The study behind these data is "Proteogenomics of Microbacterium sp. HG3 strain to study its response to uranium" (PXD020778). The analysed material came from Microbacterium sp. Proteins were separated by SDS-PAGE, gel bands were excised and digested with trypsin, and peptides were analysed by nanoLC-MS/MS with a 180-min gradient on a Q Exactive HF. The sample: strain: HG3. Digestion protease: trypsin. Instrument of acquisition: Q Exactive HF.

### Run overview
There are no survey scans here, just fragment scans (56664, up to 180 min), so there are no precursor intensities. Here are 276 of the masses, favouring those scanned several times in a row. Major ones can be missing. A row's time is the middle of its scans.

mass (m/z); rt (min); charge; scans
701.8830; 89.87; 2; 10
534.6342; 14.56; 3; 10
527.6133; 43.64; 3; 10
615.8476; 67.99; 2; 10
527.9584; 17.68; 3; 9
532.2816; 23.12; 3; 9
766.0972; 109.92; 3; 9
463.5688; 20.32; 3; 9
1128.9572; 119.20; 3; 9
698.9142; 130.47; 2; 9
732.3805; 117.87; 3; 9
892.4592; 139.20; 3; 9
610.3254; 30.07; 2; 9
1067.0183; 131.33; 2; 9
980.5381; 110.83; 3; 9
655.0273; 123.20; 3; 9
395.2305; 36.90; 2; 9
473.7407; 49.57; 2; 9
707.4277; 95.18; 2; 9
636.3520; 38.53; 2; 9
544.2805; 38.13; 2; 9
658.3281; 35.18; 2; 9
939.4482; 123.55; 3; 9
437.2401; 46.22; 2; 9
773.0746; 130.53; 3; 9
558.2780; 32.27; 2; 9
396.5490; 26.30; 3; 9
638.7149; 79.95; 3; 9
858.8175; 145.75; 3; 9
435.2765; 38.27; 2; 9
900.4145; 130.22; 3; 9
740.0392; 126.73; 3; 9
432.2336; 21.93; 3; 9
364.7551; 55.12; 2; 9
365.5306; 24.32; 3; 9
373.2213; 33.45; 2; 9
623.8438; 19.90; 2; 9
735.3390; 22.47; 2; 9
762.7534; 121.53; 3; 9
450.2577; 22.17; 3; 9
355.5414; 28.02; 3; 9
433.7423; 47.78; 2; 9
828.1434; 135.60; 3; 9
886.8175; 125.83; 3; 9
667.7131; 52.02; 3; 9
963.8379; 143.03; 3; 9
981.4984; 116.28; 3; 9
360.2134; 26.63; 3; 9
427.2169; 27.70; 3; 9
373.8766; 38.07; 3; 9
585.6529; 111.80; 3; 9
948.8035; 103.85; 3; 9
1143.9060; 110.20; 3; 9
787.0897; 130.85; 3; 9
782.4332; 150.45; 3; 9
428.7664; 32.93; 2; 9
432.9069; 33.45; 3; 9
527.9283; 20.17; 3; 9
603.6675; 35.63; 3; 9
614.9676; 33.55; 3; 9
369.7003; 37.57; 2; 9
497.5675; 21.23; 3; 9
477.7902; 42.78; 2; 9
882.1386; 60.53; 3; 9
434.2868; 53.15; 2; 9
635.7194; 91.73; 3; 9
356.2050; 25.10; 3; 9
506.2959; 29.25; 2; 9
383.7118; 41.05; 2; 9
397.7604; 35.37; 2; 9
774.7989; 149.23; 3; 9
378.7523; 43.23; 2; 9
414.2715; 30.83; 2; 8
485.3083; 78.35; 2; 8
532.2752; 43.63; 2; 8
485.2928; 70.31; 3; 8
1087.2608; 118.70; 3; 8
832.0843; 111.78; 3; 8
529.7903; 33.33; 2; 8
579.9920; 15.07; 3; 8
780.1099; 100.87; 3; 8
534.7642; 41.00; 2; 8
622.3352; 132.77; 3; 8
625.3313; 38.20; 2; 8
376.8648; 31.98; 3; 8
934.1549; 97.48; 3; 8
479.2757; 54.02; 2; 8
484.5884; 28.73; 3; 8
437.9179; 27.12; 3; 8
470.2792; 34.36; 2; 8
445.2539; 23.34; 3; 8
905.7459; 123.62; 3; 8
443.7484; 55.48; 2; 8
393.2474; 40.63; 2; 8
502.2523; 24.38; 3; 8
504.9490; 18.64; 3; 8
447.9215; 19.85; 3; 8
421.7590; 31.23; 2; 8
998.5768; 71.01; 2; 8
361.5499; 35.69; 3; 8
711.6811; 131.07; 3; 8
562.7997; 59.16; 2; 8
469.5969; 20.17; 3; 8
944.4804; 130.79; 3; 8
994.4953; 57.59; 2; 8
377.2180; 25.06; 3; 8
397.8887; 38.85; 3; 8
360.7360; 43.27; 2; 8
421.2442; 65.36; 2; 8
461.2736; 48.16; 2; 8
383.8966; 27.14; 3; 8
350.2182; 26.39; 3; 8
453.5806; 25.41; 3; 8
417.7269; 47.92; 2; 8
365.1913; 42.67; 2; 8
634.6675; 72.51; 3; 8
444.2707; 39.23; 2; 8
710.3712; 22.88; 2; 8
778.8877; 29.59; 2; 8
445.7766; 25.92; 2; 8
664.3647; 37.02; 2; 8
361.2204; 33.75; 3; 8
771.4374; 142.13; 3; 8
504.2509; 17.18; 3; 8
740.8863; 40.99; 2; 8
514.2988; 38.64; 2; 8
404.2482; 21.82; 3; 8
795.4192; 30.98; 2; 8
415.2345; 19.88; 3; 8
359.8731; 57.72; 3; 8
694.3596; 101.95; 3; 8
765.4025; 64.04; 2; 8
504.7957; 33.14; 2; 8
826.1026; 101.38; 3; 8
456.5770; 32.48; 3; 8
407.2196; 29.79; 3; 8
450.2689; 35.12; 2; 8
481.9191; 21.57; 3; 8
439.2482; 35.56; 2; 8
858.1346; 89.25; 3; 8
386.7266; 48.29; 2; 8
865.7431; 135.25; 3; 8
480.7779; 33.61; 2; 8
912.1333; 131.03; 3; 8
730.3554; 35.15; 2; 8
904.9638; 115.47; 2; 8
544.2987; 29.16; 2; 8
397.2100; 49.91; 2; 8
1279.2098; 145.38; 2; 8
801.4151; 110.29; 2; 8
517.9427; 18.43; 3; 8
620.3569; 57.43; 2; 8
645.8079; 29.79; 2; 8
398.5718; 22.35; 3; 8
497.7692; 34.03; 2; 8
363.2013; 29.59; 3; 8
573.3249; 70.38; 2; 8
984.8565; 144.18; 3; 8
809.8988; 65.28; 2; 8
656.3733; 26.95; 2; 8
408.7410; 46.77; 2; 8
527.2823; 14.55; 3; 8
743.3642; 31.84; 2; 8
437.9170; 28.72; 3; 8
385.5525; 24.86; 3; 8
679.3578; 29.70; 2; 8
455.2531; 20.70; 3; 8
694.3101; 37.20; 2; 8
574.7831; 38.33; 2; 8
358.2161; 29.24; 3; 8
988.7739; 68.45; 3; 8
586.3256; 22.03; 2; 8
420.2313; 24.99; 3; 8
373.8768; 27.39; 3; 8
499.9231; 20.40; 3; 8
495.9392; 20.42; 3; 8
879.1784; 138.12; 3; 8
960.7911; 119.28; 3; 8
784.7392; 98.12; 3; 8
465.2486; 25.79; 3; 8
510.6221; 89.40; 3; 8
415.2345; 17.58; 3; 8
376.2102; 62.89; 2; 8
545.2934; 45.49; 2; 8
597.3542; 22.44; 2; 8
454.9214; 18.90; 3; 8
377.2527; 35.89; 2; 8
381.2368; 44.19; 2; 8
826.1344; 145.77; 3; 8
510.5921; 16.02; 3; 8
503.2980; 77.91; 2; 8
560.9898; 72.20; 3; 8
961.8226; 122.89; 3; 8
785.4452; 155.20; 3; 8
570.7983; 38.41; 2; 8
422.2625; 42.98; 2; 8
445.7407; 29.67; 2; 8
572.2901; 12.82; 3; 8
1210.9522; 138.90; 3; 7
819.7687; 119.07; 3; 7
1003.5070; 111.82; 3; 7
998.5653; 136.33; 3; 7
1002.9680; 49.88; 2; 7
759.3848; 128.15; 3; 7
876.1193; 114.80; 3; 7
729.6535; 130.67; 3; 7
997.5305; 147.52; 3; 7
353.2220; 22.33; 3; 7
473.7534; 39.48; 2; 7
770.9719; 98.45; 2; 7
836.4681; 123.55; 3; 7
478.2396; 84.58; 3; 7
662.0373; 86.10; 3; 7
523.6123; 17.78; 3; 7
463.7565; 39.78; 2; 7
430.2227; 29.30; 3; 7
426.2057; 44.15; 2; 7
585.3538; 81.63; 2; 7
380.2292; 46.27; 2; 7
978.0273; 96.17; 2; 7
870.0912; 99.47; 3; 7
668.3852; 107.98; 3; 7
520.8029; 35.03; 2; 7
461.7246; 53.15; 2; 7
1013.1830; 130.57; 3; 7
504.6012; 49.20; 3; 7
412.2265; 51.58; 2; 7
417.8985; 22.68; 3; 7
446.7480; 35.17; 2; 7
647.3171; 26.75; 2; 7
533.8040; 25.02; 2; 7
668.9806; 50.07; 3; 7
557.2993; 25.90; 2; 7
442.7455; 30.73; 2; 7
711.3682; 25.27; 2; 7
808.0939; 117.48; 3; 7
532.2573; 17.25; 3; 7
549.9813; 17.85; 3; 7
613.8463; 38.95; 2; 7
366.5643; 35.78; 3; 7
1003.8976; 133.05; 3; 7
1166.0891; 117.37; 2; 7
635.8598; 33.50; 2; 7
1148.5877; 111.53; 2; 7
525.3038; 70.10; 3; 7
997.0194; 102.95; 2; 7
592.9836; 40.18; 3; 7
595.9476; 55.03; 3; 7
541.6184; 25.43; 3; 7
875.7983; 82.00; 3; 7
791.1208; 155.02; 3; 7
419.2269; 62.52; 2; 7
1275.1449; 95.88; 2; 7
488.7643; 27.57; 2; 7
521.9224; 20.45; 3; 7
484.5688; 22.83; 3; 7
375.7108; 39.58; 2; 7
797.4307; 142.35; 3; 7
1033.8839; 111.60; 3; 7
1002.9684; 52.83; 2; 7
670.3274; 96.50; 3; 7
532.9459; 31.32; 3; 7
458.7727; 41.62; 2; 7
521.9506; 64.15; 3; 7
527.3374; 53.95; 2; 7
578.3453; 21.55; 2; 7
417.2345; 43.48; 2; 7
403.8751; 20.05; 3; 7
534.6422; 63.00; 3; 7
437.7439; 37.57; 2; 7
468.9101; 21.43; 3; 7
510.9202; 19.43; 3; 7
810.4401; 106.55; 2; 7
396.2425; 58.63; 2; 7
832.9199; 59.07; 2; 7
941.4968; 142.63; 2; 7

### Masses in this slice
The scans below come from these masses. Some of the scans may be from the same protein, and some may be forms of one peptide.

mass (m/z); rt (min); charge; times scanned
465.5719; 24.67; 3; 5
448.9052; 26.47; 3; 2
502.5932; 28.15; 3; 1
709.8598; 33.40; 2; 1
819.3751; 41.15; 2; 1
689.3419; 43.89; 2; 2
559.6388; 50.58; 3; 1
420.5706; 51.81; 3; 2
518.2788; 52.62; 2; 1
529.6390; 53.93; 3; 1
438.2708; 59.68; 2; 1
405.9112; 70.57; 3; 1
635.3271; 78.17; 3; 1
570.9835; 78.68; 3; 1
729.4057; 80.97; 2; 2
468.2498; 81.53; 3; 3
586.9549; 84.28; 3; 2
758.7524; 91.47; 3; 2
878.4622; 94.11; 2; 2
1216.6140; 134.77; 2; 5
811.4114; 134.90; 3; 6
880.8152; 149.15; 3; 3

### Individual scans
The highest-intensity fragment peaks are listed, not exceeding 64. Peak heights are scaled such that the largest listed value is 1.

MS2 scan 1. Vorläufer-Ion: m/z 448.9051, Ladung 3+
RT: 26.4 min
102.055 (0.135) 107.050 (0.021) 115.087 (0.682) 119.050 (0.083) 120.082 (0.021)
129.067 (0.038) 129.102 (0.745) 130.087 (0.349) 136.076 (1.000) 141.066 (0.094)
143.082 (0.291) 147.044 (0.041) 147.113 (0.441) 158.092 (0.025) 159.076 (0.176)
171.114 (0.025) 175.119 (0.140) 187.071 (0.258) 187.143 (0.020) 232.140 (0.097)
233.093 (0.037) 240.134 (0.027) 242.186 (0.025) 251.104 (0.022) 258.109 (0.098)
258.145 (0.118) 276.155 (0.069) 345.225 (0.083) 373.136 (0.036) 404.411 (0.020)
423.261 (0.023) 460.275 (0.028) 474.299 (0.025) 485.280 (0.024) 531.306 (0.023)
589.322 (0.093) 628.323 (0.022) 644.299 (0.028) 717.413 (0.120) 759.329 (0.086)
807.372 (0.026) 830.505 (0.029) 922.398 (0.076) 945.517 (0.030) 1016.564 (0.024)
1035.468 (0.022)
Potential peptides:
#1 AAGEADIKEAIEK - 70%
#2 AAGEADLKEAIEK - 30%
Peak assignments for the first candidate:
102.055 (0.135) [E immonium] 107.050 (0.021) [none] 115.087 (0.682) [a2] 119.050 (0.083) [none] 120.082 (0.021) [none]
129.067 (0.038) [none] 129.102 (0.745) [y1-H2O] 130.087 (0.349) [y1-NH3] 136.076 (1.000) [none] 141.066 (0.094) [none]
143.082 (0.291) [b2] 147.044 (0.041) [none] 147.113 (0.441) [y1] 158.092 (0.025) [none] 159.076 (0.176) [none]
171.114 (0.025) [none] 175.119 (0.140) [none] 187.071 (0.258) [none] 187.143 (0.020) [none] 232.140 (0.097) [none]
233.093 (0.037) [none] 240.134 (0.027) [none] 242.186 (0.025) [none] 251.104 (0.022) [none] 258.109 (0.098) [int. AGE]
258.145 (0.118) [y2-H2O] 276.155 (0.069) [y2] 345.225 (0.083) [none] 373.136 (0.036) [int. GEAD] 404.411 (0.020) [none]
423.261 (0.023) [none] 460.275 (0.028) [y4] 474.299 (0.025) [none] 485.280 (0.024) [none] 531.306 (0.023) [none]
589.322 (0.093) [y5] 628.323 (0.022) [none] 644.299 (0.028) [none] 717.413 (0.120) [y6] 759.329 (0.086) [none]
807.372 (0.026) [none] 830.505 (0.029) [y7] 922.398 (0.076) [none] 945.517 (0.030) [y8] 1016.564 (0.024) [y9]
1035.468 (0.022) [none]

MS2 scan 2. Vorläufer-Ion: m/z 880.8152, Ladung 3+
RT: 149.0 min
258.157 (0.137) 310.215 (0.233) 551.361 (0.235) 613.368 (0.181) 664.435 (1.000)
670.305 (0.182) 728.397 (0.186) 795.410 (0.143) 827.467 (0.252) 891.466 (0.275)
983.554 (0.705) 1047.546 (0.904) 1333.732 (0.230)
Potential peptides:
#1 PLVIQLPIGAESDFIGVVDLIEM(+15.99)R - 90%
Peak assignments:
258.157 (0.137) [y2-CH4SO] 310.215 (0.233) [b3] 551.361 (0.235) [b5] 613.368 (0.181) [y5-CH4SO] 664.435 (1.000) [b6]
670.305 (0.182) [none] 728.397 (0.186) [y6-CH4SO] 795.410 (0.143) [none] 827.467 (0.252) [y7-CH4SO] 891.466 (0.275) [y7]
983.554 (0.705) [y9-CH4SO] 1047.546 (0.904) [y9] 1333.732 (0.230) [b13]

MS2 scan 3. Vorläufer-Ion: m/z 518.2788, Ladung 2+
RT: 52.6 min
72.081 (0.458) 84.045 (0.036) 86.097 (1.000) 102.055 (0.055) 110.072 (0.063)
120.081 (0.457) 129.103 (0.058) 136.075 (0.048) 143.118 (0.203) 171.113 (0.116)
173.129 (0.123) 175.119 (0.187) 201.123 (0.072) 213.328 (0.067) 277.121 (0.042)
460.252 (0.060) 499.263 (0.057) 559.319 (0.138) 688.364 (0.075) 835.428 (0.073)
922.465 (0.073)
Potential peptides:
#1 ISFQ(+0.98)VGVER - 99%
Peak assignments:
72.081 (0.458) [V immonium] 84.045 (0.036) [E-H2O immonium] 86.097 (1.000) [L/I immonium] 102.055 (0.055) [E immonium] 110.072 (0.063) [none]
120.081 (0.457) [F immonium] 129.103 (0.058) [none] 136.075 (0.048) [none] 143.118 (0.203) [none] 171.113 (0.116) [none]
173.129 (0.123) [a2] 175.119 (0.187) [y1] 201.123 (0.072) [b2] 213.328 (0.067) [none] 277.121 (0.042) [none]
460.252 (0.060) [y4] 499.263 (0.057) [none] 559.319 (0.138) [y5] 688.364 (0.075) [y6] 835.428 (0.073) [y7]
922.465 (0.073) [y8]

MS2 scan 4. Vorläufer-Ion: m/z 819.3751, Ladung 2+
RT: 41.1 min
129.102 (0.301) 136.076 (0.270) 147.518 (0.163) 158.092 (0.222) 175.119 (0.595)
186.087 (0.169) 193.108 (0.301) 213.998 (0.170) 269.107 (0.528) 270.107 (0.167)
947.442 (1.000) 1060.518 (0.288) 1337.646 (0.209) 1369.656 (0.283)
Potential peptides:
#1 NADGGYIADEQTLDR - 90%
Peak assignments:
129.102 (0.301) [none] 136.076 (0.270) [Y immonium] 147.518 (0.163) [none] 158.092 (0.222) [a2] 175.119 (0.595) [y1]
186.087 (0.169) [b2] 193.108 (0.301) [none] 213.998 (0.170) [none] 269.107 (0.528) [none] 270.107 (0.167) [none]
947.442 (1.000) [y8] 1060.518 (0.288) [y9] 1337.646 (0.209) [y12] 1369.656 (0.283) [none]

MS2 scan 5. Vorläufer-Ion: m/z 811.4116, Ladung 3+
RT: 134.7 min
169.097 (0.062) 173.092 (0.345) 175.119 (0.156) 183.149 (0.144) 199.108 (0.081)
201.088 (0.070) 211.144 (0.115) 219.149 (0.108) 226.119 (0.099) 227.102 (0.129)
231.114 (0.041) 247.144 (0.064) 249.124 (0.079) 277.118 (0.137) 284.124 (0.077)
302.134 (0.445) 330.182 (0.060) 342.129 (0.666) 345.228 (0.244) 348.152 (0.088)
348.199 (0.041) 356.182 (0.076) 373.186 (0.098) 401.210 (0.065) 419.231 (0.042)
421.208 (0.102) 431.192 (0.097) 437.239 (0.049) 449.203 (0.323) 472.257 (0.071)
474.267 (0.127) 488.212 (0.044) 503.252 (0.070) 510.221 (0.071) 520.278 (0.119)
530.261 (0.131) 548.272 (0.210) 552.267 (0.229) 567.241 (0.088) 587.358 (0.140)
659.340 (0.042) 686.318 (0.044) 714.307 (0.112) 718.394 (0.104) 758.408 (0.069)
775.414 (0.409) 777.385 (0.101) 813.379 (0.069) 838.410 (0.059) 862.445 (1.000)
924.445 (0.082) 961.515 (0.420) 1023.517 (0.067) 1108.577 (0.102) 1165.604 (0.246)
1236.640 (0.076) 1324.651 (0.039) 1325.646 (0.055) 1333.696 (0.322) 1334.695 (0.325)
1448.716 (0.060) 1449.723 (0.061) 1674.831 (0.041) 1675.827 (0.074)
Potential peptides:
#1 TAEFVPLPEDPAGFVSGMIEGLR - 99%
Peak assignments:
169.097 (0.062) [int. PA] 173.092 (0.345) [b2] 175.119 (0.156) [y1] 183.149 (0.144) [int. PL-CO] 199.108 (0.081) [int. PE-CO]
201.088 (0.070) [int. AE] 211.144 (0.115) [int. PL] 219.149 (0.108) [int. FV-CO] 226.119 (0.099) [int. PAG] 227.102 (0.129) [int. PE]
231.114 (0.041) [none] 247.144 (0.064) [int. FV] 249.124 (0.079) [int. EF-CO] 277.118 (0.137) [int. EF] 284.124 (0.077) [b3-H2O]
302.134 (0.445) [b3] 330.182 (0.060) [none] 342.129 (0.666) [int. PED] 345.228 (0.244) [y3] 348.152 (0.088) [none]
348.199 (0.041) [none] 356.182 (0.076) [none] 373.186 (0.098) [int. PAGF] 401.210 (0.065) [none] 419.231 (0.042) [none]
421.208 (0.102) [a4] 431.192 (0.097) [b4-H2O] 437.239 (0.049) [int. PLPE] 449.203 (0.323) [b4] 472.257 (0.071) [y9-H2O^2]
474.267 (0.127) [y4] 488.212 (0.044) [none] 503.252 (0.070) [none] 510.221 (0.071) [int. PEDPA] 520.278 (0.119) [a5]
530.261 (0.131) [b5-H2O] 548.272 (0.210) [b5] 552.267 (0.229) [int. PLPED] 567.241 (0.088) [int. PEDPAG] 587.358 (0.140) [none]
659.340 (0.042) [none] 686.318 (0.044) [none] 714.307 (0.112) [none] 718.394 (0.104) [y6] 758.408 (0.069) [b7]
775.414 (0.409) [y7] 777.385 (0.101) [none] 813.379 (0.069) [none] 838.410 (0.059) [none] 862.445 (1.000) [y8]
924.445 (0.082) [none] 961.515 (0.420) [y9] 1023.517 (0.067) [none] 1108.577 (0.102) [y10] 1165.604 (0.246) [y11]
1236.640 (0.076) [y12] 1324.651 (0.039) [b13] 1325.646 (0.055) [b13 iso1] 1333.696 (0.322) [y13] 1334.695 (0.325) [y13 iso1]
1448.716 (0.060) [y14] 1449.723 (0.061) [y14 iso1] 1674.831 (0.041) [y16] 1675.827 (0.074) [y16 iso1]

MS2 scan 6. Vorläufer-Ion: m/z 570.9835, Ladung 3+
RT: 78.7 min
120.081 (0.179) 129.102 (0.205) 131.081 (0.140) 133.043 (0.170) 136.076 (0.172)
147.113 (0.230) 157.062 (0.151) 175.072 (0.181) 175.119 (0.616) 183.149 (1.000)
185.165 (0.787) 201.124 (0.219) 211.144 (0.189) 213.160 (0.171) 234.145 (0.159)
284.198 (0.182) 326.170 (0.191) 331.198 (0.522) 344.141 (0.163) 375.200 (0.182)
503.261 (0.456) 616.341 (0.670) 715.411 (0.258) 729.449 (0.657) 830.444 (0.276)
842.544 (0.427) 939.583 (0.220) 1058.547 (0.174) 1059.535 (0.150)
Potential peptides:
#1 VIAAAAGVDIDVLQAER - 99%
Peak assignments:
120.081 (0.179) [none] 129.102 (0.205) [none] 131.081 (0.140) [none] 133.043 (0.170) [none] 136.076 (0.172) [none]
147.113 (0.230) [none] 157.062 (0.151) [none] 175.072 (0.181) [none] 175.119 (0.616) [y1] 183.149 (1.000) [none]
185.165 (0.787) [a2] 201.124 (0.219) [none] 211.144 (0.189) [none] 213.160 (0.171) [b2] 234.145 (0.159) [none]
284.198 (0.182) [b3] 326.170 (0.191) [none] 331.198 (0.522) [none] 344.141 (0.163) [none] 375.200 (0.182) [y3]
503.261 (0.456) [y4] 616.341 (0.670) [y5] 715.411 (0.258) [y6] 729.449 (0.657) [none] 830.444 (0.276) [y7]
842.544 (0.427) [none] 939.583 (0.220) [none] 1058.547 (0.174) [y9] 1059.535 (0.150) [none]

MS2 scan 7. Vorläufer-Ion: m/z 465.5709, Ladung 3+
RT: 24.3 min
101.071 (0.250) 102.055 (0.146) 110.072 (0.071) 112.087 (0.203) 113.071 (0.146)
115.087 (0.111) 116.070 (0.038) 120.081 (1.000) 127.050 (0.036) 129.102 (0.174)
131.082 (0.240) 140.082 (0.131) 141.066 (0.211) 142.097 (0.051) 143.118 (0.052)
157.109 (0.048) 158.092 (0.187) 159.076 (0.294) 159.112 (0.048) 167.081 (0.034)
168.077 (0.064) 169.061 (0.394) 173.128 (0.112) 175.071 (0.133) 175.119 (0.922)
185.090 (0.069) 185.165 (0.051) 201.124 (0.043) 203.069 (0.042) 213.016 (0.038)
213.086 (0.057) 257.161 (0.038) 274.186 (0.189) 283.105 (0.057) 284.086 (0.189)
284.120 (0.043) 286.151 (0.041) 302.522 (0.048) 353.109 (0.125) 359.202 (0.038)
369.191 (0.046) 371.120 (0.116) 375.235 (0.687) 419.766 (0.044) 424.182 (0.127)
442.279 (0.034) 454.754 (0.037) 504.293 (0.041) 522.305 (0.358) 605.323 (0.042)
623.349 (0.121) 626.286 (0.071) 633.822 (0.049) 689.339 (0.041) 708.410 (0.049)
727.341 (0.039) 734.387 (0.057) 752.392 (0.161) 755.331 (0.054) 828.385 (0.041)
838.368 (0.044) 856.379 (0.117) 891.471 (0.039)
Potential peptides:
#1 QGDSVRETFTVR - 99%
Peak assignments:
101.071 (0.250) [a1] 102.055 (0.146) [E immonium] 110.072 (0.071) [none] 112.087 (0.203) [R-NH3 immonium] 113.071 (0.146) [none]
115.087 (0.111) [none] 116.070 (0.038) [none] 120.081 (1.000) [F immonium] 127.050 (0.036) [none] 129.102 (0.174) [none]
131.082 (0.240) [none] 140.082 (0.131) [none] 141.066 (0.211) [none] 142.097 (0.051) [none] 143.118 (0.052) [none]
157.109 (0.048) [y1-H2O] 158.092 (0.187) [a2] 159.076 (0.294) [none] 159.112 (0.048) [none] 167.081 (0.034) [none]
168.077 (0.064) [b2-H2O] 169.061 (0.394) [b2-NH3] 173.128 (0.112) [int. TV-CO] 175.071 (0.133) [none] 175.119 (0.922) [y1]
185.090 (0.069) [none] 185.165 (0.051) [none] 201.124 (0.043) [int. TV] 203.069 (0.042) [none] 213.016 (0.038) [none]
213.086 (0.057) [none] 257.161 (0.038) [y2-NH3] 274.186 (0.189) [y2] 283.105 (0.057) [b3-H2O] 284.086 (0.189) [b3-NH3]
284.120 (0.043) [none] 286.151 (0.041) [int. RE] 302.522 (0.048) [none] 353.109 (0.125) [none] 359.202 (0.038) [none]
369.191 (0.046) [none] 371.120 (0.116) [b4-NH3] 375.235 (0.687) [y3] 419.766 (0.044) [none] 424.182 (0.127) [none]
442.279 (0.034) [none] 454.754 (0.037) [y7^2] 504.293 (0.041) [y8^2] 522.305 (0.358) [y4] 605.323 (0.042) [y10^2]
623.349 (0.121) [y5] 626.286 (0.071) [b6-NH3] 633.822 (0.049) [y11^2] 689.339 (0.041) [none] 708.410 (0.049) [none]
727.341 (0.039) [none] 734.387 (0.057) [y6-H2O] 752.392 (0.161) [y6] 755.331 (0.054) [b7-NH3] 828.385 (0.041) [none]
838.368 (0.044) [none] 856.379 (0.117) [b8-NH3] 891.471 (0.039) [y7-NH3]

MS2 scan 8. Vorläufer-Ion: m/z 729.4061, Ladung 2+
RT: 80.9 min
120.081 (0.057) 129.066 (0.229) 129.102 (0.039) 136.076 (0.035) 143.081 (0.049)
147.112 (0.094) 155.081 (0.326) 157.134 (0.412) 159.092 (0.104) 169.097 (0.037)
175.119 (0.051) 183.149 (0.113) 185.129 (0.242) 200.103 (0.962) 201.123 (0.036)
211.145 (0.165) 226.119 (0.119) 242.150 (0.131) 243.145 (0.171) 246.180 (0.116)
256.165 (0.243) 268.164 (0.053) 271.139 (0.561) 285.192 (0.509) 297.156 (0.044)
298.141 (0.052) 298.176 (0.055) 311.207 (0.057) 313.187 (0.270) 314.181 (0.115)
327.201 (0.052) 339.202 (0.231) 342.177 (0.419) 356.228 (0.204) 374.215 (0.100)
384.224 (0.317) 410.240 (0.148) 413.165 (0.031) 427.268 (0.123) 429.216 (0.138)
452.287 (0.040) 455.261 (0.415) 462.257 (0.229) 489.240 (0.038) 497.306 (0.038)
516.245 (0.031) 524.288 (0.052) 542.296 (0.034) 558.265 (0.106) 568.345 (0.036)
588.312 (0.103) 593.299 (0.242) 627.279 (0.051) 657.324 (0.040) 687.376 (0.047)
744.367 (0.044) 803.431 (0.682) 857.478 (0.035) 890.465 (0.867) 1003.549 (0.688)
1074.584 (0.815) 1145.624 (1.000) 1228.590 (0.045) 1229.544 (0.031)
Potential peptides:
#1 AGAIAALSPIMSEVK - 99%
Peak assignments:
120.081 (0.057) [none] 129.066 (0.229) [b2] 129.102 (0.039) [y1-H2O] 136.076 (0.035) [none] 143.081 (0.049) [int. AA]
147.112 (0.094) [y1] 155.081 (0.326) [none] 157.134 (0.412) [int. AI-CO] 159.092 (0.104) [none] 169.097 (0.037) [none]
175.119 (0.051) [none] 183.149 (0.113) [int. PI-CO] 185.129 (0.242) [int. AI] 200.103 (0.962) [b3] 201.123 (0.036) [int. LS]
211.145 (0.165) [int. PI] 226.119 (0.119) [none] 242.150 (0.131) [int. GAI] 243.145 (0.171) [none] 246.180 (0.116) [y2]
256.165 (0.243) [int. AIA] 268.164 (0.053) [none] 271.139 (0.561) [none] 285.192 (0.509) [a4] 297.156 (0.044) [none]
298.141 (0.052) [none] 298.176 (0.055) [int. LSP] 311.207 (0.057) [none] 313.187 (0.270) [b4] 314.181 (0.115) [none]
327.201 (0.052) [int. AIAA] 339.202 (0.231) [none] 342.177 (0.419) [none] 356.228 (0.204) [a5] 374.215 (0.100) [none]
384.224 (0.317) [b5] 410.240 (0.148) [none] 413.165 (0.031) [none] 427.268 (0.123) [a6] 429.216 (0.138) [int. SPIM]
452.287 (0.040) [none] 455.261 (0.415) [b6] 462.257 (0.229) [y4] 489.240 (0.038) [none] 497.306 (0.038) [none]
516.245 (0.031) [none] 524.288 (0.052) [none] 542.296 (0.034) [none] 558.265 (0.106) [none] 568.345 (0.036) [b7]
588.312 (0.103) [none] 593.299 (0.242) [y5] 627.279 (0.051) [none] 657.324 (0.040) [int. PIMSEV] 687.376 (0.047) [none]
744.367 (0.044) [none] 803.431 (0.682) [y7] 857.478 (0.035) [none] 890.465 (0.867) [y8] 1003.549 (0.688) [y9]
1074.584 (0.815) [y10] 1145.624 (1.000) [y11] 1228.590 (0.045) [none] 1229.544 (0.031) [none]

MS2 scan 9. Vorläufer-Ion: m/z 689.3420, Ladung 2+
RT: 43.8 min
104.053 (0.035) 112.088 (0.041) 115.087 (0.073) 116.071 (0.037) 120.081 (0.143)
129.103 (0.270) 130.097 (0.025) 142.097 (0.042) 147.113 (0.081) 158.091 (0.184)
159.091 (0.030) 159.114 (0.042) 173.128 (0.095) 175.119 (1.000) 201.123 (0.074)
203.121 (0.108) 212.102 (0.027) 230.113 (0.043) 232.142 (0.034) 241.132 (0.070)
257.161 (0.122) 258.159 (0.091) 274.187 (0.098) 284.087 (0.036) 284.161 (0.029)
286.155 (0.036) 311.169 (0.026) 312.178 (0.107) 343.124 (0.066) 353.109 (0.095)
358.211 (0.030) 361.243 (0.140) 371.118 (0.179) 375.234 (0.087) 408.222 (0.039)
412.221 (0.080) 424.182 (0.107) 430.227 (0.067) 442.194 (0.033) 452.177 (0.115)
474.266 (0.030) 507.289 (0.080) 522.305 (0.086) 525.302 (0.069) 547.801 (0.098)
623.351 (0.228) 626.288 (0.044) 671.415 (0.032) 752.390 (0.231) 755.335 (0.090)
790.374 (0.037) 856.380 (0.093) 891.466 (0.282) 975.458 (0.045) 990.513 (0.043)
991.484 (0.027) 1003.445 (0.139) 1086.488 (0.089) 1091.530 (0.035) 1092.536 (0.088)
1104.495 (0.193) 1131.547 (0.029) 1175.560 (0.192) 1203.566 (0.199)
Against scan 7, the neutral mass is about 17.02 Da lighter. Shared peaks include that scan's y1, y2, y3, y4, y5 and y6.
Potential peptides:
#1 (-17.03)-QGDSVRETFTVR - 99%
Peak assignments:
104.053 (0.035) [none] 112.088 (0.041) [R-NH3 immonium] 115.087 (0.073) [none] 116.071 (0.037) [none] 120.081 (0.143) [F immonium]
129.103 (0.270) [none] 130.097 (0.025) [none] 142.097 (0.042) [none] 147.113 (0.081) [none] 158.091 (0.184) [y1-NH3]
159.091 (0.030) [none] 159.114 (0.042) [none] 173.128 (0.095) [int. TV-CO] 175.119 (1.000) [y1] 201.123 (0.074) [int. TV]
203.121 (0.108) [none] 212.102 (0.027) [none] 230.113 (0.043) [none] 232.142 (0.034) [none] 241.132 (0.070) [none]
257.161 (0.122) [y2-NH3] 258.159 (0.091) [none] 274.187 (0.098) [y2] 284.087 (0.036) [b3] 284.161 (0.029) [none]
286.155 (0.036) [none] 311.169 (0.026) [none] 312.178 (0.107) [none] 343.124 (0.066) [a4] 353.109 (0.095) [b4-H2O]
358.211 (0.030) [y3-NH3] 361.243 (0.140) [none] 371.118 (0.179) [b4] 375.234 (0.087) [y3] 408.222 (0.039) [none]
412.221 (0.080) [none] 424.182 (0.107) [none] 430.227 (0.067) [none] 442.194 (0.033) [none] 452.177 (0.115) [b5-H2O]
474.266 (0.030) [none] 507.289 (0.080) [none] 522.305 (0.086) [y4] 525.302 (0.069) [none] 547.801 (0.098) [y9^2]
623.351 (0.228) [y5] 626.288 (0.044) [b6] 671.415 (0.032) [none] 752.390 (0.231) [y6] 755.335 (0.090) [b7]
790.374 (0.037) [none] 856.380 (0.093) [b8] 891.466 (0.282) [y7-NH3] 975.458 (0.045) [a9] 990.513 (0.043) [none]
991.484 (0.027) [none] 1003.445 (0.139) [b9] 1086.488 (0.089) [b10-H2O] 1091.530 (0.035) [none] 1092.536 (0.088) [none]
1104.495 (0.193) [b10] 1131.547 (0.029) [none] 1175.560 (0.192) [none] 1203.566 (0.199) [b11]

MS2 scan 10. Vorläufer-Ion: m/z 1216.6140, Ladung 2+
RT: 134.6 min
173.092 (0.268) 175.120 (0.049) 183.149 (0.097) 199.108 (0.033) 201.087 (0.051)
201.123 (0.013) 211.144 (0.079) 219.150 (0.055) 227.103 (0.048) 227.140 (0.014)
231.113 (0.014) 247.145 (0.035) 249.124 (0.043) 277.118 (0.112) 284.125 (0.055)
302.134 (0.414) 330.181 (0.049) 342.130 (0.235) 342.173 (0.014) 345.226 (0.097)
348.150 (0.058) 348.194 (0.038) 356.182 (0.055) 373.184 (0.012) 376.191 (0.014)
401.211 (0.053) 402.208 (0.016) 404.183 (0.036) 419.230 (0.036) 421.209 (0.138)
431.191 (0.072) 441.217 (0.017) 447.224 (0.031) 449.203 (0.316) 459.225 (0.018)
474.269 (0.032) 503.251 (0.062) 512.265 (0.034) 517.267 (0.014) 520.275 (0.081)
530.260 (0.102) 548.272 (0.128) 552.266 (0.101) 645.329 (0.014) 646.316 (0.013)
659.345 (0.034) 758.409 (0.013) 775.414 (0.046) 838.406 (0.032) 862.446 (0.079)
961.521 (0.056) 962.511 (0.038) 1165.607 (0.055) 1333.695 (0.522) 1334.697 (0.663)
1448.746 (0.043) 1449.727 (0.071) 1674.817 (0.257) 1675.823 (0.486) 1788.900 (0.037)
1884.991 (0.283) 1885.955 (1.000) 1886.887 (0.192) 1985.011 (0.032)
Same neutral mass as scan 5, in a different charge state and at about the same time. Recurring here: that scan's y3, y4, y7, y8, y9, y11, y13 and y16.
Potential peptides:
#1 TAEFVPLPEDPAGFVSGMIEGLR - 99%
Peak assignments:
173.092 (0.268) [b2] 175.120 (0.049) [y1] 183.149 (0.097) [none] 199.108 (0.033) [none] 201.087 (0.051) [none]
201.123 (0.013) [none] 211.144 (0.079) [none] 219.150 (0.055) [none] 227.103 (0.048) [none] 227.140 (0.014) [none]
231.113 (0.014) [none] 247.145 (0.035) [none] 249.124 (0.043) [none] 277.118 (0.112) [none] 284.125 (0.055) [b3-H2O]
302.134 (0.414) [b3] 330.181 (0.049) [none] 342.130 (0.235) [int. PED] 342.173 (0.014) [none] 345.226 (0.097) [y3]
348.150 (0.058) [none] 348.194 (0.038) [none] 356.182 (0.055) [none] 373.184 (0.012) [none] 376.191 (0.014) [none]
401.211 (0.053) [none] 402.208 (0.016) [none] 404.183 (0.036) [none] 419.230 (0.036) [none] 421.209 (0.138) [a4]
431.191 (0.072) [b4-H2O] 441.217 (0.017) [none] 447.224 (0.031) [int. AEFV] 449.203 (0.316) [b4] 459.225 (0.018) [none]
474.269 (0.032) [y4] 503.251 (0.062) [none] 512.265 (0.034) [none] 517.267 (0.014) [none] 520.275 (0.081) [a5]
530.260 (0.102) [b5-H2O] 548.272 (0.128) [b5] 552.266 (0.101) [int. PLPED] 645.329 (0.014) [b6] 646.316 (0.013) [none]
659.345 (0.034) [none] 758.409 (0.013) [b7] 775.414 (0.046) [y7] 838.406 (0.032) [none] 862.446 (0.079) [y8]
961.521 (0.056) [y9] 962.511 (0.038) [none] 1165.607 (0.055) [y11] 1333.695 (0.522) [y13] 1334.697 (0.663) [y13 iso1]
1448.746 (0.043) [none] 1449.727 (0.071) [none] 1674.817 (0.257) [y16] 1675.823 (0.486) [y16 iso1] 1788.900 (0.037) [none]
1884.991 (0.283) [none] 1885.955 (1.000) [none] 1886.887 (0.192) [none] 1985.011 (0.032) [none]

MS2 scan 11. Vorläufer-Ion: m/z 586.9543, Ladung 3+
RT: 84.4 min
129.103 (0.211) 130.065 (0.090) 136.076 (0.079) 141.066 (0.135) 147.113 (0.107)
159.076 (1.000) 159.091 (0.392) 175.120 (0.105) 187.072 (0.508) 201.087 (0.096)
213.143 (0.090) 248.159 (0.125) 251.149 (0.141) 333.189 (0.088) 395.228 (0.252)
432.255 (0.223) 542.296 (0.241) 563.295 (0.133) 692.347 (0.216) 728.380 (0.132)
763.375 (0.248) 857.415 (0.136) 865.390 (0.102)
Potential peptides:
#1 LHWDETTLAEMVSAR - 99%
Peak assignments:
129.103 (0.211) [none] 130.065 (0.090) [none] 136.076 (0.079) [none] 141.066 (0.135) [none] 147.113 (0.107) [none]
159.076 (1.000) [none] 159.091 (0.392) [W immonium] 175.120 (0.105) [y1] 187.072 (0.508) [none] 201.087 (0.096) [none]
213.143 (0.090) [none] 248.159 (0.125) [none] 251.149 (0.141) [b2] 333.189 (0.088) [y3] 395.228 (0.252) [none]
432.255 (0.223) [y4] 542.296 (0.241) [none] 563.295 (0.133) [y5] 692.347 (0.216) [y6] 728.380 (0.132) [none]
763.375 (0.248) [y7] 857.415 (0.136) [none] 865.390 (0.102) [b7-H2O]

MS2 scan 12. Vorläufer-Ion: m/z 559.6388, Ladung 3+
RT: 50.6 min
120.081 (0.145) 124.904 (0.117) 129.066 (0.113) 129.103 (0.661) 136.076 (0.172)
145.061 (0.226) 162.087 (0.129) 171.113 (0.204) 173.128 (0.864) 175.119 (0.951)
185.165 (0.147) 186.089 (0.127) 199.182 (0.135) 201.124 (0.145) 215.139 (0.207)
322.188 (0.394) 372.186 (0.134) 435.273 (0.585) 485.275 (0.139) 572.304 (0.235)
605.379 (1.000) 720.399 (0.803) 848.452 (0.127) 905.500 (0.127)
Potential peptides:
#1 TVKGGELSGQDGLLFR - 99%
Peak assignments:
120.081 (0.145) [F immonium] 124.904 (0.117) [none] 129.066 (0.113) [none] 129.103 (0.661) [none] 136.076 (0.172) [none]
145.061 (0.226) [int. SG] 162.087 (0.129) [none] 171.113 (0.204) [int. GL] 173.128 (0.864) [a2] 175.119 (0.951) [y1]
185.165 (0.147) [none] 186.089 (0.127) [int. GQ] 199.182 (0.135) [none] 201.124 (0.145) [b2] 215.139 (0.207) [none]
322.188 (0.394) [y2] 372.186 (0.134) [int. KGGE] 435.273 (0.585) [y3] 485.275 (0.139) [none] 572.304 (0.235) [b6]
605.379 (1.000) [y5] 720.399 (0.803) [y6] 848.452 (0.127) [y7] 905.500 (0.127) [none]

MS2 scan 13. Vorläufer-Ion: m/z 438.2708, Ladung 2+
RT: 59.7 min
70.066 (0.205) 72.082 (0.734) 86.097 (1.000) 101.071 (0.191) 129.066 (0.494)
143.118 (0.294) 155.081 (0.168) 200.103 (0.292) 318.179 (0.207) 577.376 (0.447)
Potential peptides:
#1 AGAVGFLLK - 90%
Peak assignments:
70.066 (0.205) [none] 72.082 (0.734) [V immonium] 86.097 (1.000) [L/I immonium] 101.071 (0.191) [a2] 129.066 (0.494) [b2]
143.118 (0.294) [none] 155.081 (0.168) [none] 200.103 (0.292) [b3] 318.179 (0.207) [int. GFL] 577.376 (0.447) [y5]

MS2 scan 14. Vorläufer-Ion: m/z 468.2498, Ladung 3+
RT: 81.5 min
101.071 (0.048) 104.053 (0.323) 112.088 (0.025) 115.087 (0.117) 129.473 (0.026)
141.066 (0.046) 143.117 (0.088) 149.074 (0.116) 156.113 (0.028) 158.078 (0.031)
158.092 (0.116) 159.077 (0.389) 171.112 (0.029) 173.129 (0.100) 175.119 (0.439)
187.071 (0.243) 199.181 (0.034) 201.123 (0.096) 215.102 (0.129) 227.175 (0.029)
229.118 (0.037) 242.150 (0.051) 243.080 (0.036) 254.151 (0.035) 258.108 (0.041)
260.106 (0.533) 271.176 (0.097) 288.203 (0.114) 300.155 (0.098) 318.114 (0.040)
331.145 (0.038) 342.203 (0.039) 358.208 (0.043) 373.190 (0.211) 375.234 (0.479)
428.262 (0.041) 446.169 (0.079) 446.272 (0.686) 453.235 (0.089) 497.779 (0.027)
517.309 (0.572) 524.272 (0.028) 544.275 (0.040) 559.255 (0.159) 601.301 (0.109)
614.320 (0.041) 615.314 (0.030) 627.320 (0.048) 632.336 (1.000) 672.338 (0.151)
Potential peptides:
#1 MQILDAVDAASLR - 99%
Peak assignments:
101.071 (0.048) [Q immonium] 104.053 (0.323) [M immonium] 112.088 (0.025) [R-NH3 immonium] 115.087 (0.117) [none] 129.473 (0.026) [none]
141.066 (0.046) [int. AS-H2O] 143.117 (0.088) [int. AV-CO] 149.074 (0.116) [none] 156.113 (0.028) [none] 158.078 (0.031) [none]
158.092 (0.116) [y1-NH3] 159.077 (0.389) [int. AS] 171.112 (0.029) [int. AV] 173.129 (0.100) [int. SL-CO] 175.119 (0.439) [y1]
187.071 (0.243) [int. DA] 199.181 (0.034) [int. IL-CO] 201.123 (0.096) [int. SL] 215.102 (0.129) [int. VD] 227.175 (0.029) [int. IL]
229.118 (0.037) [int. LD] 242.150 (0.051) [int. QI] 243.080 (0.036) [b2-NH3] 254.151 (0.035) [none] 258.108 (0.041) [int. DAA]
260.106 (0.533) [b2] 271.176 (0.097) [y2-NH3] 288.203 (0.114) [y2] 300.155 (0.098) [int. LDA] 318.114 (0.040) [none]
331.145 (0.038) [none] 342.203 (0.039) [int. ILD] 358.208 (0.043) [y3-NH3] 373.190 (0.211) [b3] 375.234 (0.479) [y3]
428.262 (0.041) [y4-H2O] 446.169 (0.079) [none] 446.272 (0.686) [y4] 453.235 (0.089) [none] 497.779 (0.027) [none]
517.309 (0.572) [y5] 524.272 (0.028) [none] 544.275 (0.040) [none] 559.255 (0.159) [none] 601.301 (0.109) [b5]
614.320 (0.041) [y6-H2O] 615.314 (0.030) [y6-NH3] 627.320 (0.048) [none] 632.336 (1.000) [y6] 672.338 (0.151) [b6]

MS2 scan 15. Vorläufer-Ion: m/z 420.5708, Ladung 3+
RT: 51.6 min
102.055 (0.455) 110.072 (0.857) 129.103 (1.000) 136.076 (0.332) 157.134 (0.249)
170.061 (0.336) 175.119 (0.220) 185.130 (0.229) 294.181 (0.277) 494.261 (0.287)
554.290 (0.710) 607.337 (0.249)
Potential peptides:
#1 KAGPEAVLAEFK - 90%
Peak assignments:
102.055 (0.455) [E immonium] 110.072 (0.857) [none] 129.103 (1.000) [y1-H2O] 136.076 (0.332) [none] 157.134 (0.249) [none]
170.061 (0.336) [none] 175.119 (0.220) [none] 185.130 (0.229) [none] 294.181 (0.277) [y2] 494.261 (0.287) [y4]
554.290 (0.710) [b6] 607.337 (0.249) [y5]

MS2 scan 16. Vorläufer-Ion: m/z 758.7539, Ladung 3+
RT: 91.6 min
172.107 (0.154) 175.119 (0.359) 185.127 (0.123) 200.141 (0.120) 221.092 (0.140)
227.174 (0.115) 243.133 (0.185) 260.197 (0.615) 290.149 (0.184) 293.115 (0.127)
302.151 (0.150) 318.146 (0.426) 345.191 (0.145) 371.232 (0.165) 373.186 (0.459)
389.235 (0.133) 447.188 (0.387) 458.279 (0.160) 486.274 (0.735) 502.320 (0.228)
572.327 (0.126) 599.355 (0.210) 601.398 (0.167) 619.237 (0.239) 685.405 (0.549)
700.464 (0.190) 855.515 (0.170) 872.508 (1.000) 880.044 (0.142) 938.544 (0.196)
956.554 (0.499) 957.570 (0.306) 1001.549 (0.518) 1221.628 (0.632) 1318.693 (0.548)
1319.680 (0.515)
Potential peptides:
#1 KAPGFALLGTPGYEGDVVLELK - 99%
Peak assignments:
172.107 (0.154) [none] 175.119 (0.359) [none] 185.127 (0.123) [int. AL] 200.141 (0.120) [b2] 221.092 (0.140) [int. GY]
227.174 (0.115) [int. LL] 243.133 (0.185) [int. LE] 260.197 (0.615) [y2] 290.149 (0.184) [none] 293.115 (0.127) [int. YE]
302.151 (0.150) [int. PGF] 318.146 (0.426) [int. PGY] 345.191 (0.145) [none] 371.232 (0.165) [y3-H2O] 373.186 (0.459) [int. APGF]
389.235 (0.133) [y3] 447.188 (0.387) [int. PGYE] 458.279 (0.160) [none] 486.274 (0.735) [int. PGFAL] 502.320 (0.228) [y4]
572.327 (0.126) [b6] 599.355 (0.210) [int. PGFALL] 601.398 (0.167) [y5] 619.237 (0.239) [int. PGYEGD] 685.405 (0.549) [b7]
700.464 (0.190) [y6] 855.515 (0.170) [b9] 872.508 (1.000) [y8] 880.044 (0.142) [none] 938.544 (0.196) [b10-H2O]
956.554 (0.499) [b10] 957.570 (0.306) [none] 1001.549 (0.518) [y9] 1221.628 (0.632) [y11] 1318.693 (0.548) [y12]
1319.680 (0.515) [none]

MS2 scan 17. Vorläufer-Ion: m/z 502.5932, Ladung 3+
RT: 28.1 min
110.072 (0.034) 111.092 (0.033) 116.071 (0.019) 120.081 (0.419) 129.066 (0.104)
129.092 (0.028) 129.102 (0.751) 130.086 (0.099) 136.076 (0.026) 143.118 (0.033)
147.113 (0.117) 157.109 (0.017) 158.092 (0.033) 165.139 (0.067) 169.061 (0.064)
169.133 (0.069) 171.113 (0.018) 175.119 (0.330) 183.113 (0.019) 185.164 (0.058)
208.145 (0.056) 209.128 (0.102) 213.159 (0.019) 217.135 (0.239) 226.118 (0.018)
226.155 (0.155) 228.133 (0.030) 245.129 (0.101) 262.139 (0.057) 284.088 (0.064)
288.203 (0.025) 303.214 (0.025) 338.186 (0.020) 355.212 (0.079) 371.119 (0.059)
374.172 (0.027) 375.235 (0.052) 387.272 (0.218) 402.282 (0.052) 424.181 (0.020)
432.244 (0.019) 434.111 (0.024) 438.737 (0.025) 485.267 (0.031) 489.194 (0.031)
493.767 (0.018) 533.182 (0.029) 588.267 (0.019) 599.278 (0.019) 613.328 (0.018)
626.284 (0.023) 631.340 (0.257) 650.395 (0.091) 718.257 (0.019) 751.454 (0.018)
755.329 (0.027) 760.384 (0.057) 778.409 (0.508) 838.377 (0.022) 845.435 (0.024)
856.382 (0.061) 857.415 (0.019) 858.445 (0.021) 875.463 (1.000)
Relative to scan 9, the neutral mass is about 128.09 Da heavier. Shared peaks include scan 9's b3, b4, b6, b7 and b8. Shifted by that mass: scan 9's y1 to 303.214 (y2 here), y2 to 402.282 (y3 here), y4 to 650.395 (y5 here), y5 to 751.454 (y6 here).
Potential peptides:
#1 (-17.03)-QGDSVRETFTVRK - 99%
Peak assignments:
110.072 (0.034) [none] 111.092 (0.033) [none] 116.071 (0.019) [none] 120.081 (0.419) [F immonium] 129.066 (0.104) [none]
129.092 (0.028) [none] 129.102 (0.751) [y1-H2O] 130.086 (0.099) [y1-NH3] 136.076 (0.026) [none] 143.118 (0.033) [none]
147.113 (0.117) [y1] 157.109 (0.017) [none] 158.092 (0.033) [none] 165.139 (0.067) [none] 169.061 (0.064) [b2]
169.133 (0.069) [none] 171.113 (0.018) [none] 175.119 (0.330) [none] 183.113 (0.019) [none] 185.164 (0.058) [none]
208.145 (0.056) [none] 209.128 (0.102) [none] 213.159 (0.019) [none] 217.135 (0.239) [none] 226.118 (0.018) [none]
226.155 (0.155) [none] 228.133 (0.030) [none] 245.129 (0.101) [none] 262.139 (0.057) [none] 284.088 (0.064) [b3]
288.203 (0.025) [none] 303.214 (0.025) [y2] 338.186 (0.020) [none] 355.212 (0.079) [none] 371.119 (0.059) [b4]
374.172 (0.027) [none] 375.235 (0.052) [none] 387.272 (0.218) [none] 402.282 (0.052) [y3] 424.181 (0.020) [none]
432.244 (0.019) [none] 434.111 (0.024) [none] 438.737 (0.025) [none] 485.267 (0.031) [none] 489.194 (0.031) [none]
493.767 (0.018) [none] 533.182 (0.029) [none] 588.267 (0.019) [none] 599.278 (0.019) [none] 613.328 (0.018) [none]
626.284 (0.023) [b6] 631.340 (0.257) [none] 650.395 (0.091) [y5] 718.257 (0.019) [none] 751.454 (0.018) [y6]
755.329 (0.027) [b7] 760.384 (0.057) [none] 778.409 (0.508) [none] 838.377 (0.022) [b8-H2O] 845.435 (0.024) [none]
856.382 (0.061) [b8] 857.415 (0.019) [none] 858.445 (0.021) [none] 875.463 (1.000) [none]
Another precursor seems to contribute: KPFEDVIR (2+), giving 175.119 is y1 | 226.155 is b2 | 288.203 is y2 | 387.272 is y3 | 631.340 is y5 | 778.409 is y6 | 875.463 is y7

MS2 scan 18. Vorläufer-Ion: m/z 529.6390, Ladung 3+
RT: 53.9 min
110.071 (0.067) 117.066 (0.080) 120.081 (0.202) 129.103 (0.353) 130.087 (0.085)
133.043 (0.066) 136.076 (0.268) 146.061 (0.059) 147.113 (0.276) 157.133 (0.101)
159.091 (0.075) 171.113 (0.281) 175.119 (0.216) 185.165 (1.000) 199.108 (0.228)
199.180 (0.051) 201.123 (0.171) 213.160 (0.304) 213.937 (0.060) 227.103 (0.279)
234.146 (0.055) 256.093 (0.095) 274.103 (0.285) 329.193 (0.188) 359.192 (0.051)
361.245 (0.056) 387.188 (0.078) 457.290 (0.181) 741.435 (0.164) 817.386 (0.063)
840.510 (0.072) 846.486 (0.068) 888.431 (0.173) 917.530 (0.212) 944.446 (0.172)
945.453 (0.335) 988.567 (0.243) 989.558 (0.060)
Potential peptides:
#1 VIASDIAAEKLDTLK - 90%
Peak assignments:
110.071 (0.067) [none] 117.066 (0.080) [none] 120.081 (0.202) [none] 129.103 (0.353) [y1-H2O] 130.087 (0.085) [y1-NH3]
133.043 (0.066) [none] 136.076 (0.268) [none] 146.061 (0.059) [none] 147.113 (0.276) [y1] 157.133 (0.101) [none]
159.091 (0.075) [none] 171.113 (0.281) [none] 175.119 (0.216) [none] 185.165 (1.000) [a2] 199.108 (0.228) [none]
199.180 (0.051) [none] 201.123 (0.171) [none] 213.160 (0.304) [b2] 213.937 (0.060) [none] 227.103 (0.279) [none]
234.146 (0.055) [none] 256.093 (0.095) [int. ASD-H2O] 274.103 (0.285) [int. ASD] 329.193 (0.188) [none] 359.192 (0.051) [none]
361.245 (0.056) [y3] 387.188 (0.078) [int. IASD] 457.290 (0.181) [none] 741.435 (0.164) [none] 817.386 (0.063) [none]
840.510 (0.072) [none] 846.486 (0.068) [y7] 888.431 (0.173) [none] 917.530 (0.212) [y8] 944.446 (0.172) [none]
945.453 (0.335) [none] 988.567 (0.243) [y9] 989.558 (0.060) [none]

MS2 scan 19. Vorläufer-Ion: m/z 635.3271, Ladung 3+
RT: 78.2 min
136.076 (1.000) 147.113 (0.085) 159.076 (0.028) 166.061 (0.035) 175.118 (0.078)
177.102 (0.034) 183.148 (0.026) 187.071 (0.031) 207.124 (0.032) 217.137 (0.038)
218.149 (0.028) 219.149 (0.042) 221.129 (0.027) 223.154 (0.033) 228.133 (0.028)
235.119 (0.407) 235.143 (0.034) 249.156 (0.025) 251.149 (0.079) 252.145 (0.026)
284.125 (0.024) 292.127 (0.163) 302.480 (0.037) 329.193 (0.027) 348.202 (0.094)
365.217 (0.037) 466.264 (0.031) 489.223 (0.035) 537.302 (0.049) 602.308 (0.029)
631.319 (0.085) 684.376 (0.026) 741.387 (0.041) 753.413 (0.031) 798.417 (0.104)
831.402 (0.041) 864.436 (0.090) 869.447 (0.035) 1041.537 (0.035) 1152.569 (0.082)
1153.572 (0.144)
Potential peptides:
#1 AGYLPHLPADAGGFATFAK - 99%
Peak assignments:
136.076 (1.000) [Y immonium] 147.113 (0.085) [y1] 159.076 (0.028) [int. AD-CO] 166.061 (0.035) [none] 175.118 (0.078) [none]
177.102 (0.034) [none] 183.148 (0.026) [none] 187.071 (0.031) [int. AD] 207.124 (0.032) [int. PH-CO] 217.137 (0.038) [none]
218.149 (0.028) [y2] 219.149 (0.042) [none] 221.129 (0.027) [none] 223.154 (0.033) [int. HL-CO] 228.133 (0.028) [none]
235.119 (0.407) [int. PH] 235.143 (0.034) [none] 249.156 (0.025) [none] 251.149 (0.079) [int. HL] 252.145 (0.026) [none]
284.125 (0.024) [int. PAD] 292.127 (0.163) [b3] 302.480 (0.037) [none] 329.193 (0.027) [none] 348.202 (0.094) [int. LPH]
365.217 (0.037) [y3] 466.264 (0.031) [y4] 489.223 (0.035) [none] 537.302 (0.049) [y5] 602.308 (0.029) [none]
631.319 (0.085) [int. PHLPAD] 684.376 (0.026) [y6] 741.387 (0.041) [y7] 753.413 (0.031) [none] 798.417 (0.104) [y8]
831.402 (0.041) [none] 864.436 (0.090) [none] 869.447 (0.035) [y9] 1041.537 (0.035) [none] 1152.569 (0.082) [y12]
1153.572 (0.144) [none]
Another precursor seems to contribute: SMLDREVPIYVLC(+57.02)PGR (3+), giving 175.118 is y1 | 329.193 is y3 | 489.223 is y4 | 602.308 is y5 | 831.402 is b7 | 864.436 is y7 | 1041.537 is b9

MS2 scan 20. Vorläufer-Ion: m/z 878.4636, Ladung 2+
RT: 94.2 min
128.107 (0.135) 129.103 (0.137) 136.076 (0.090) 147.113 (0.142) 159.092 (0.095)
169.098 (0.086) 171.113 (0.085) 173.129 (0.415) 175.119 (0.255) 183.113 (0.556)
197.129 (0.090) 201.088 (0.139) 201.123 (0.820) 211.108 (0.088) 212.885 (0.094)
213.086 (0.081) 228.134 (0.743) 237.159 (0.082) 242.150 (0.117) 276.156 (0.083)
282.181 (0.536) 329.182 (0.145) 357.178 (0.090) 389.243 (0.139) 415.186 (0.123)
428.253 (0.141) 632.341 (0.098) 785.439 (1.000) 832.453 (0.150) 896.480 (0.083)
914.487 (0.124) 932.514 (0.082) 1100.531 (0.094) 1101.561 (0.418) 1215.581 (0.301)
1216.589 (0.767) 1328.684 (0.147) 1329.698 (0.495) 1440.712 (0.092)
Potential peptides:
#1 VTVQLDWEPEGLLEK - 99%
Peak assignments:
128.107 (0.135) [none] 129.103 (0.137) [y1-H2O] 136.076 (0.090) [none] 147.113 (0.142) [y1] 159.092 (0.095) [W immonium]
169.098 (0.086) [none] 171.113 (0.085) [int. GL] 173.129 (0.415) [a2] 175.119 (0.255) [none] 183.113 (0.556) [b2-H2O]
197.129 (0.090) [none] 201.088 (0.139) [none] 201.123 (0.820) [b2] 211.108 (0.088) [none] 212.885 (0.094) [none]
213.086 (0.081) [none] 228.134 (0.743) [int. VQ] 237.159 (0.082) [none] 242.150 (0.117) [int. QL] 276.156 (0.083) [y2]
282.181 (0.536) [b3-H2O] 329.182 (0.145) [int. TVQ] 357.178 (0.090) [int. QLD] 389.243 (0.139) [y3] 415.186 (0.123) [none]
428.253 (0.141) [b4] 632.341 (0.098) [none] 785.439 (1.000) [y7] 832.453 (0.150) [none] 896.480 (0.083) [y8-H2O]
914.487 (0.124) [y8] 932.514 (0.082) [none] 1100.531 (0.094) [none] 1101.561 (0.418) [none] 1215.581 (0.301) [y10]
1216.589 (0.767) [none] 1328.684 (0.147) [y11] 1329.698 (0.495) [none] 1440.712 (0.092) [none]

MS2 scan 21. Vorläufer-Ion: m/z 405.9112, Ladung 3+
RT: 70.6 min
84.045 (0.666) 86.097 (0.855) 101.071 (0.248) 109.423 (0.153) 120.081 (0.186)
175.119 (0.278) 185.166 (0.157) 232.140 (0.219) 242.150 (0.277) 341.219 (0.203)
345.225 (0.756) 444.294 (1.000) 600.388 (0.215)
Potential peptides:
#1 IQVFQGVVIGR - 99%
Peak assignments:
84.045 (0.666) [Q-NH3 immonium] 86.097 (0.855) [L/I immonium] 101.071 (0.248) [Q immonium] 109.423 (0.153) [none] 120.081 (0.186) [F immonium]
175.119 (0.278) [y1] 185.166 (0.157) [none] 232.140 (0.219) [y2] 242.150 (0.277) [b2] 341.219 (0.203) [b3]
345.225 (0.756) [y3] 444.294 (1.000) [y4] 600.388 (0.215) [y6]

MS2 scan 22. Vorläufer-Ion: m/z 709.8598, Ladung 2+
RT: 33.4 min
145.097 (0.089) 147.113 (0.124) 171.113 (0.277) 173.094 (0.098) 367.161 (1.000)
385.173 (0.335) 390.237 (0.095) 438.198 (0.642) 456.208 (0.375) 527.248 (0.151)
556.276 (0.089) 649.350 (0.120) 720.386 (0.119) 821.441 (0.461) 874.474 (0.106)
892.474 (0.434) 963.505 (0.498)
Potential peptides:
#1 (-17.03)-QTATAAATATSAAATK - 99%
Peak assignments:
145.097 (0.089) [int. TA-CO] 147.113 (0.124) [y1] 171.113 (0.277) [none] 173.094 (0.098) [int. TA] 367.161 (1.000) [b4-H2O]
385.173 (0.335) [b4] 390.237 (0.095) [y4] 438.198 (0.642) [b5-H2O] 456.208 (0.375) [b5] 527.248 (0.151) [b6]
556.276 (0.089) [none] 649.350 (0.120) [y7] 720.386 (0.119) [y8] 821.441 (0.461) [y9] 874.474 (0.106) [y10-H2O]
892.474 (0.434) [y10] 963.505 (0.498) [y11]

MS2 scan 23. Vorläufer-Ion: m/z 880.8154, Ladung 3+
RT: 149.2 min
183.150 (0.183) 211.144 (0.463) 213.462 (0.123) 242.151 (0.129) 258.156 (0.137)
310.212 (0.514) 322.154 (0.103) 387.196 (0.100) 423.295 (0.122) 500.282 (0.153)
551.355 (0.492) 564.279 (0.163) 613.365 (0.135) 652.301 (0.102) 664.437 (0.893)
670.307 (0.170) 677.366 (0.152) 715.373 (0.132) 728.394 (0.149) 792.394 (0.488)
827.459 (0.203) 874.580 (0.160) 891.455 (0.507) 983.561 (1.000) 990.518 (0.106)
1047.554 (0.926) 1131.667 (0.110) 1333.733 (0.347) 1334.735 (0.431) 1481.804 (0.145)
The same precursor as scan 2 and at about the same time. The peaks in common include that scan's b3, b5, b6, b13, y7 and y9.
Potential peptides:
#1 PLVIQLPIGAESDFIGVVDLIEM(+15.99)R - 99%
Peak assignments:
183.150 (0.183) [a2] 211.144 (0.463) [b2] 213.462 (0.123) [none] 242.151 (0.129) [int. IQ] 258.156 (0.137) [y2-CH4SO]
310.212 (0.514) [b3] 322.154 (0.103) [y2] 387.196 (0.100) [y3-CH4SO] 423.295 (0.122) [b4] 500.282 (0.153) [y4-CH4SO]
551.355 (0.492) [b5] 564.279 (0.163) [y4] 613.365 (0.135) [y5-CH4SO] 652.301 (0.102) [none] 664.437 (0.893) [b6]
670.307 (0.170) [none] 677.366 (0.152) [y5] 715.373 (0.132) [none] 728.394 (0.149) [y6-CH4SO] 792.394 (0.488) [y6]
827.459 (0.203) [y7-CH4SO] 874.580 (0.160) [b8] 891.455 (0.507) [y7] 983.561 (1.000) [none] 990.518 (0.106) [y8]
1047.554 (0.926) [y9] 1131.667 (0.110) [b11] 1333.733 (0.347) [b13] 1334.735 (0.431) [b13 iso1] 1481.804 (0.145) [none]

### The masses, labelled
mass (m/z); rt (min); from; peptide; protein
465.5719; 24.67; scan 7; QGDSVRETFTVR; rplS
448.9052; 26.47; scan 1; AAGEADIKEAIEK (I or L uncertain); DUF1801 domain-containing protein (A0ACD4B5N1)
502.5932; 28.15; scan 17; (-17.03)-QGDSVRETFTVRK; rplS
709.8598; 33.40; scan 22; (-17.03)-QTATAAATATSAAATK; -
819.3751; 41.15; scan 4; NADGGYIADEQTLDR; purQ
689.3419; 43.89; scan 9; (-17.03)-QGDSVRETFTVR; rplS
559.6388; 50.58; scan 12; TVKGGELSGQDGLLFR; -
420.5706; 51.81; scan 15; KAGPEAVLAEFK; -
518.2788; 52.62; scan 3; ISFQ(+0.98)VGVER; rplS
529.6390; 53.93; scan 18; VIASDIAAEKLDTLK; -
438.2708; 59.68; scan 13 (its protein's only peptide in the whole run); AGAVGFLLK; Response regulator transcription factor (A0ACD4B6D5) (rests on one peptide)
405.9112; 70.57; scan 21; IQVFQGVVIGR; rplS
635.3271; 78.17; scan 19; AGYLPHLPADAGGFATFAK; -
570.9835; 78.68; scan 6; VIAAAAGVDIDVLQAER; -
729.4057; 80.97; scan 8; AGAIAALSPIMSEVK; purQ
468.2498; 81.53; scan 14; MQILDAVDAASLR; rplS
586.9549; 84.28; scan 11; LHWDETTLAEMVSAR; -
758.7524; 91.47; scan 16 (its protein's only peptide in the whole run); KAPGFALLGTPGYEGDVVLELK; obg (rests on one peptide)
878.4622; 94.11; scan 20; VTVQLDWEPEGLLEK; -
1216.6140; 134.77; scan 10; TAEFVPLPEDPAGFVSGMIEGLR; -
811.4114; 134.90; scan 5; TAEFVPLPEDPAGFVSGMIEGLR; -
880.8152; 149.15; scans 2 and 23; PLVIQLPIGAESDFIGVVDLIEM(+15.99)R; -

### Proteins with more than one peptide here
- Scans 3, 7, 9, 14, 17 and 21: 5 peptides of Large ribosomal subunit protein bL19 (rplS, A0A4Y4B2M0, Microbacterium maritypicum). These scans cover residues 7-19 and 45-77 of its 121 residues.
- Scans 4 and 8: 2 peptides of Phosphoribosylformylglycinamidine synthase subunit PurQ (purQ, A0A4Y4B8N4, Microbacterium maritypicum). These scans cover residues 60-74 and 143-157 of its 235 residues.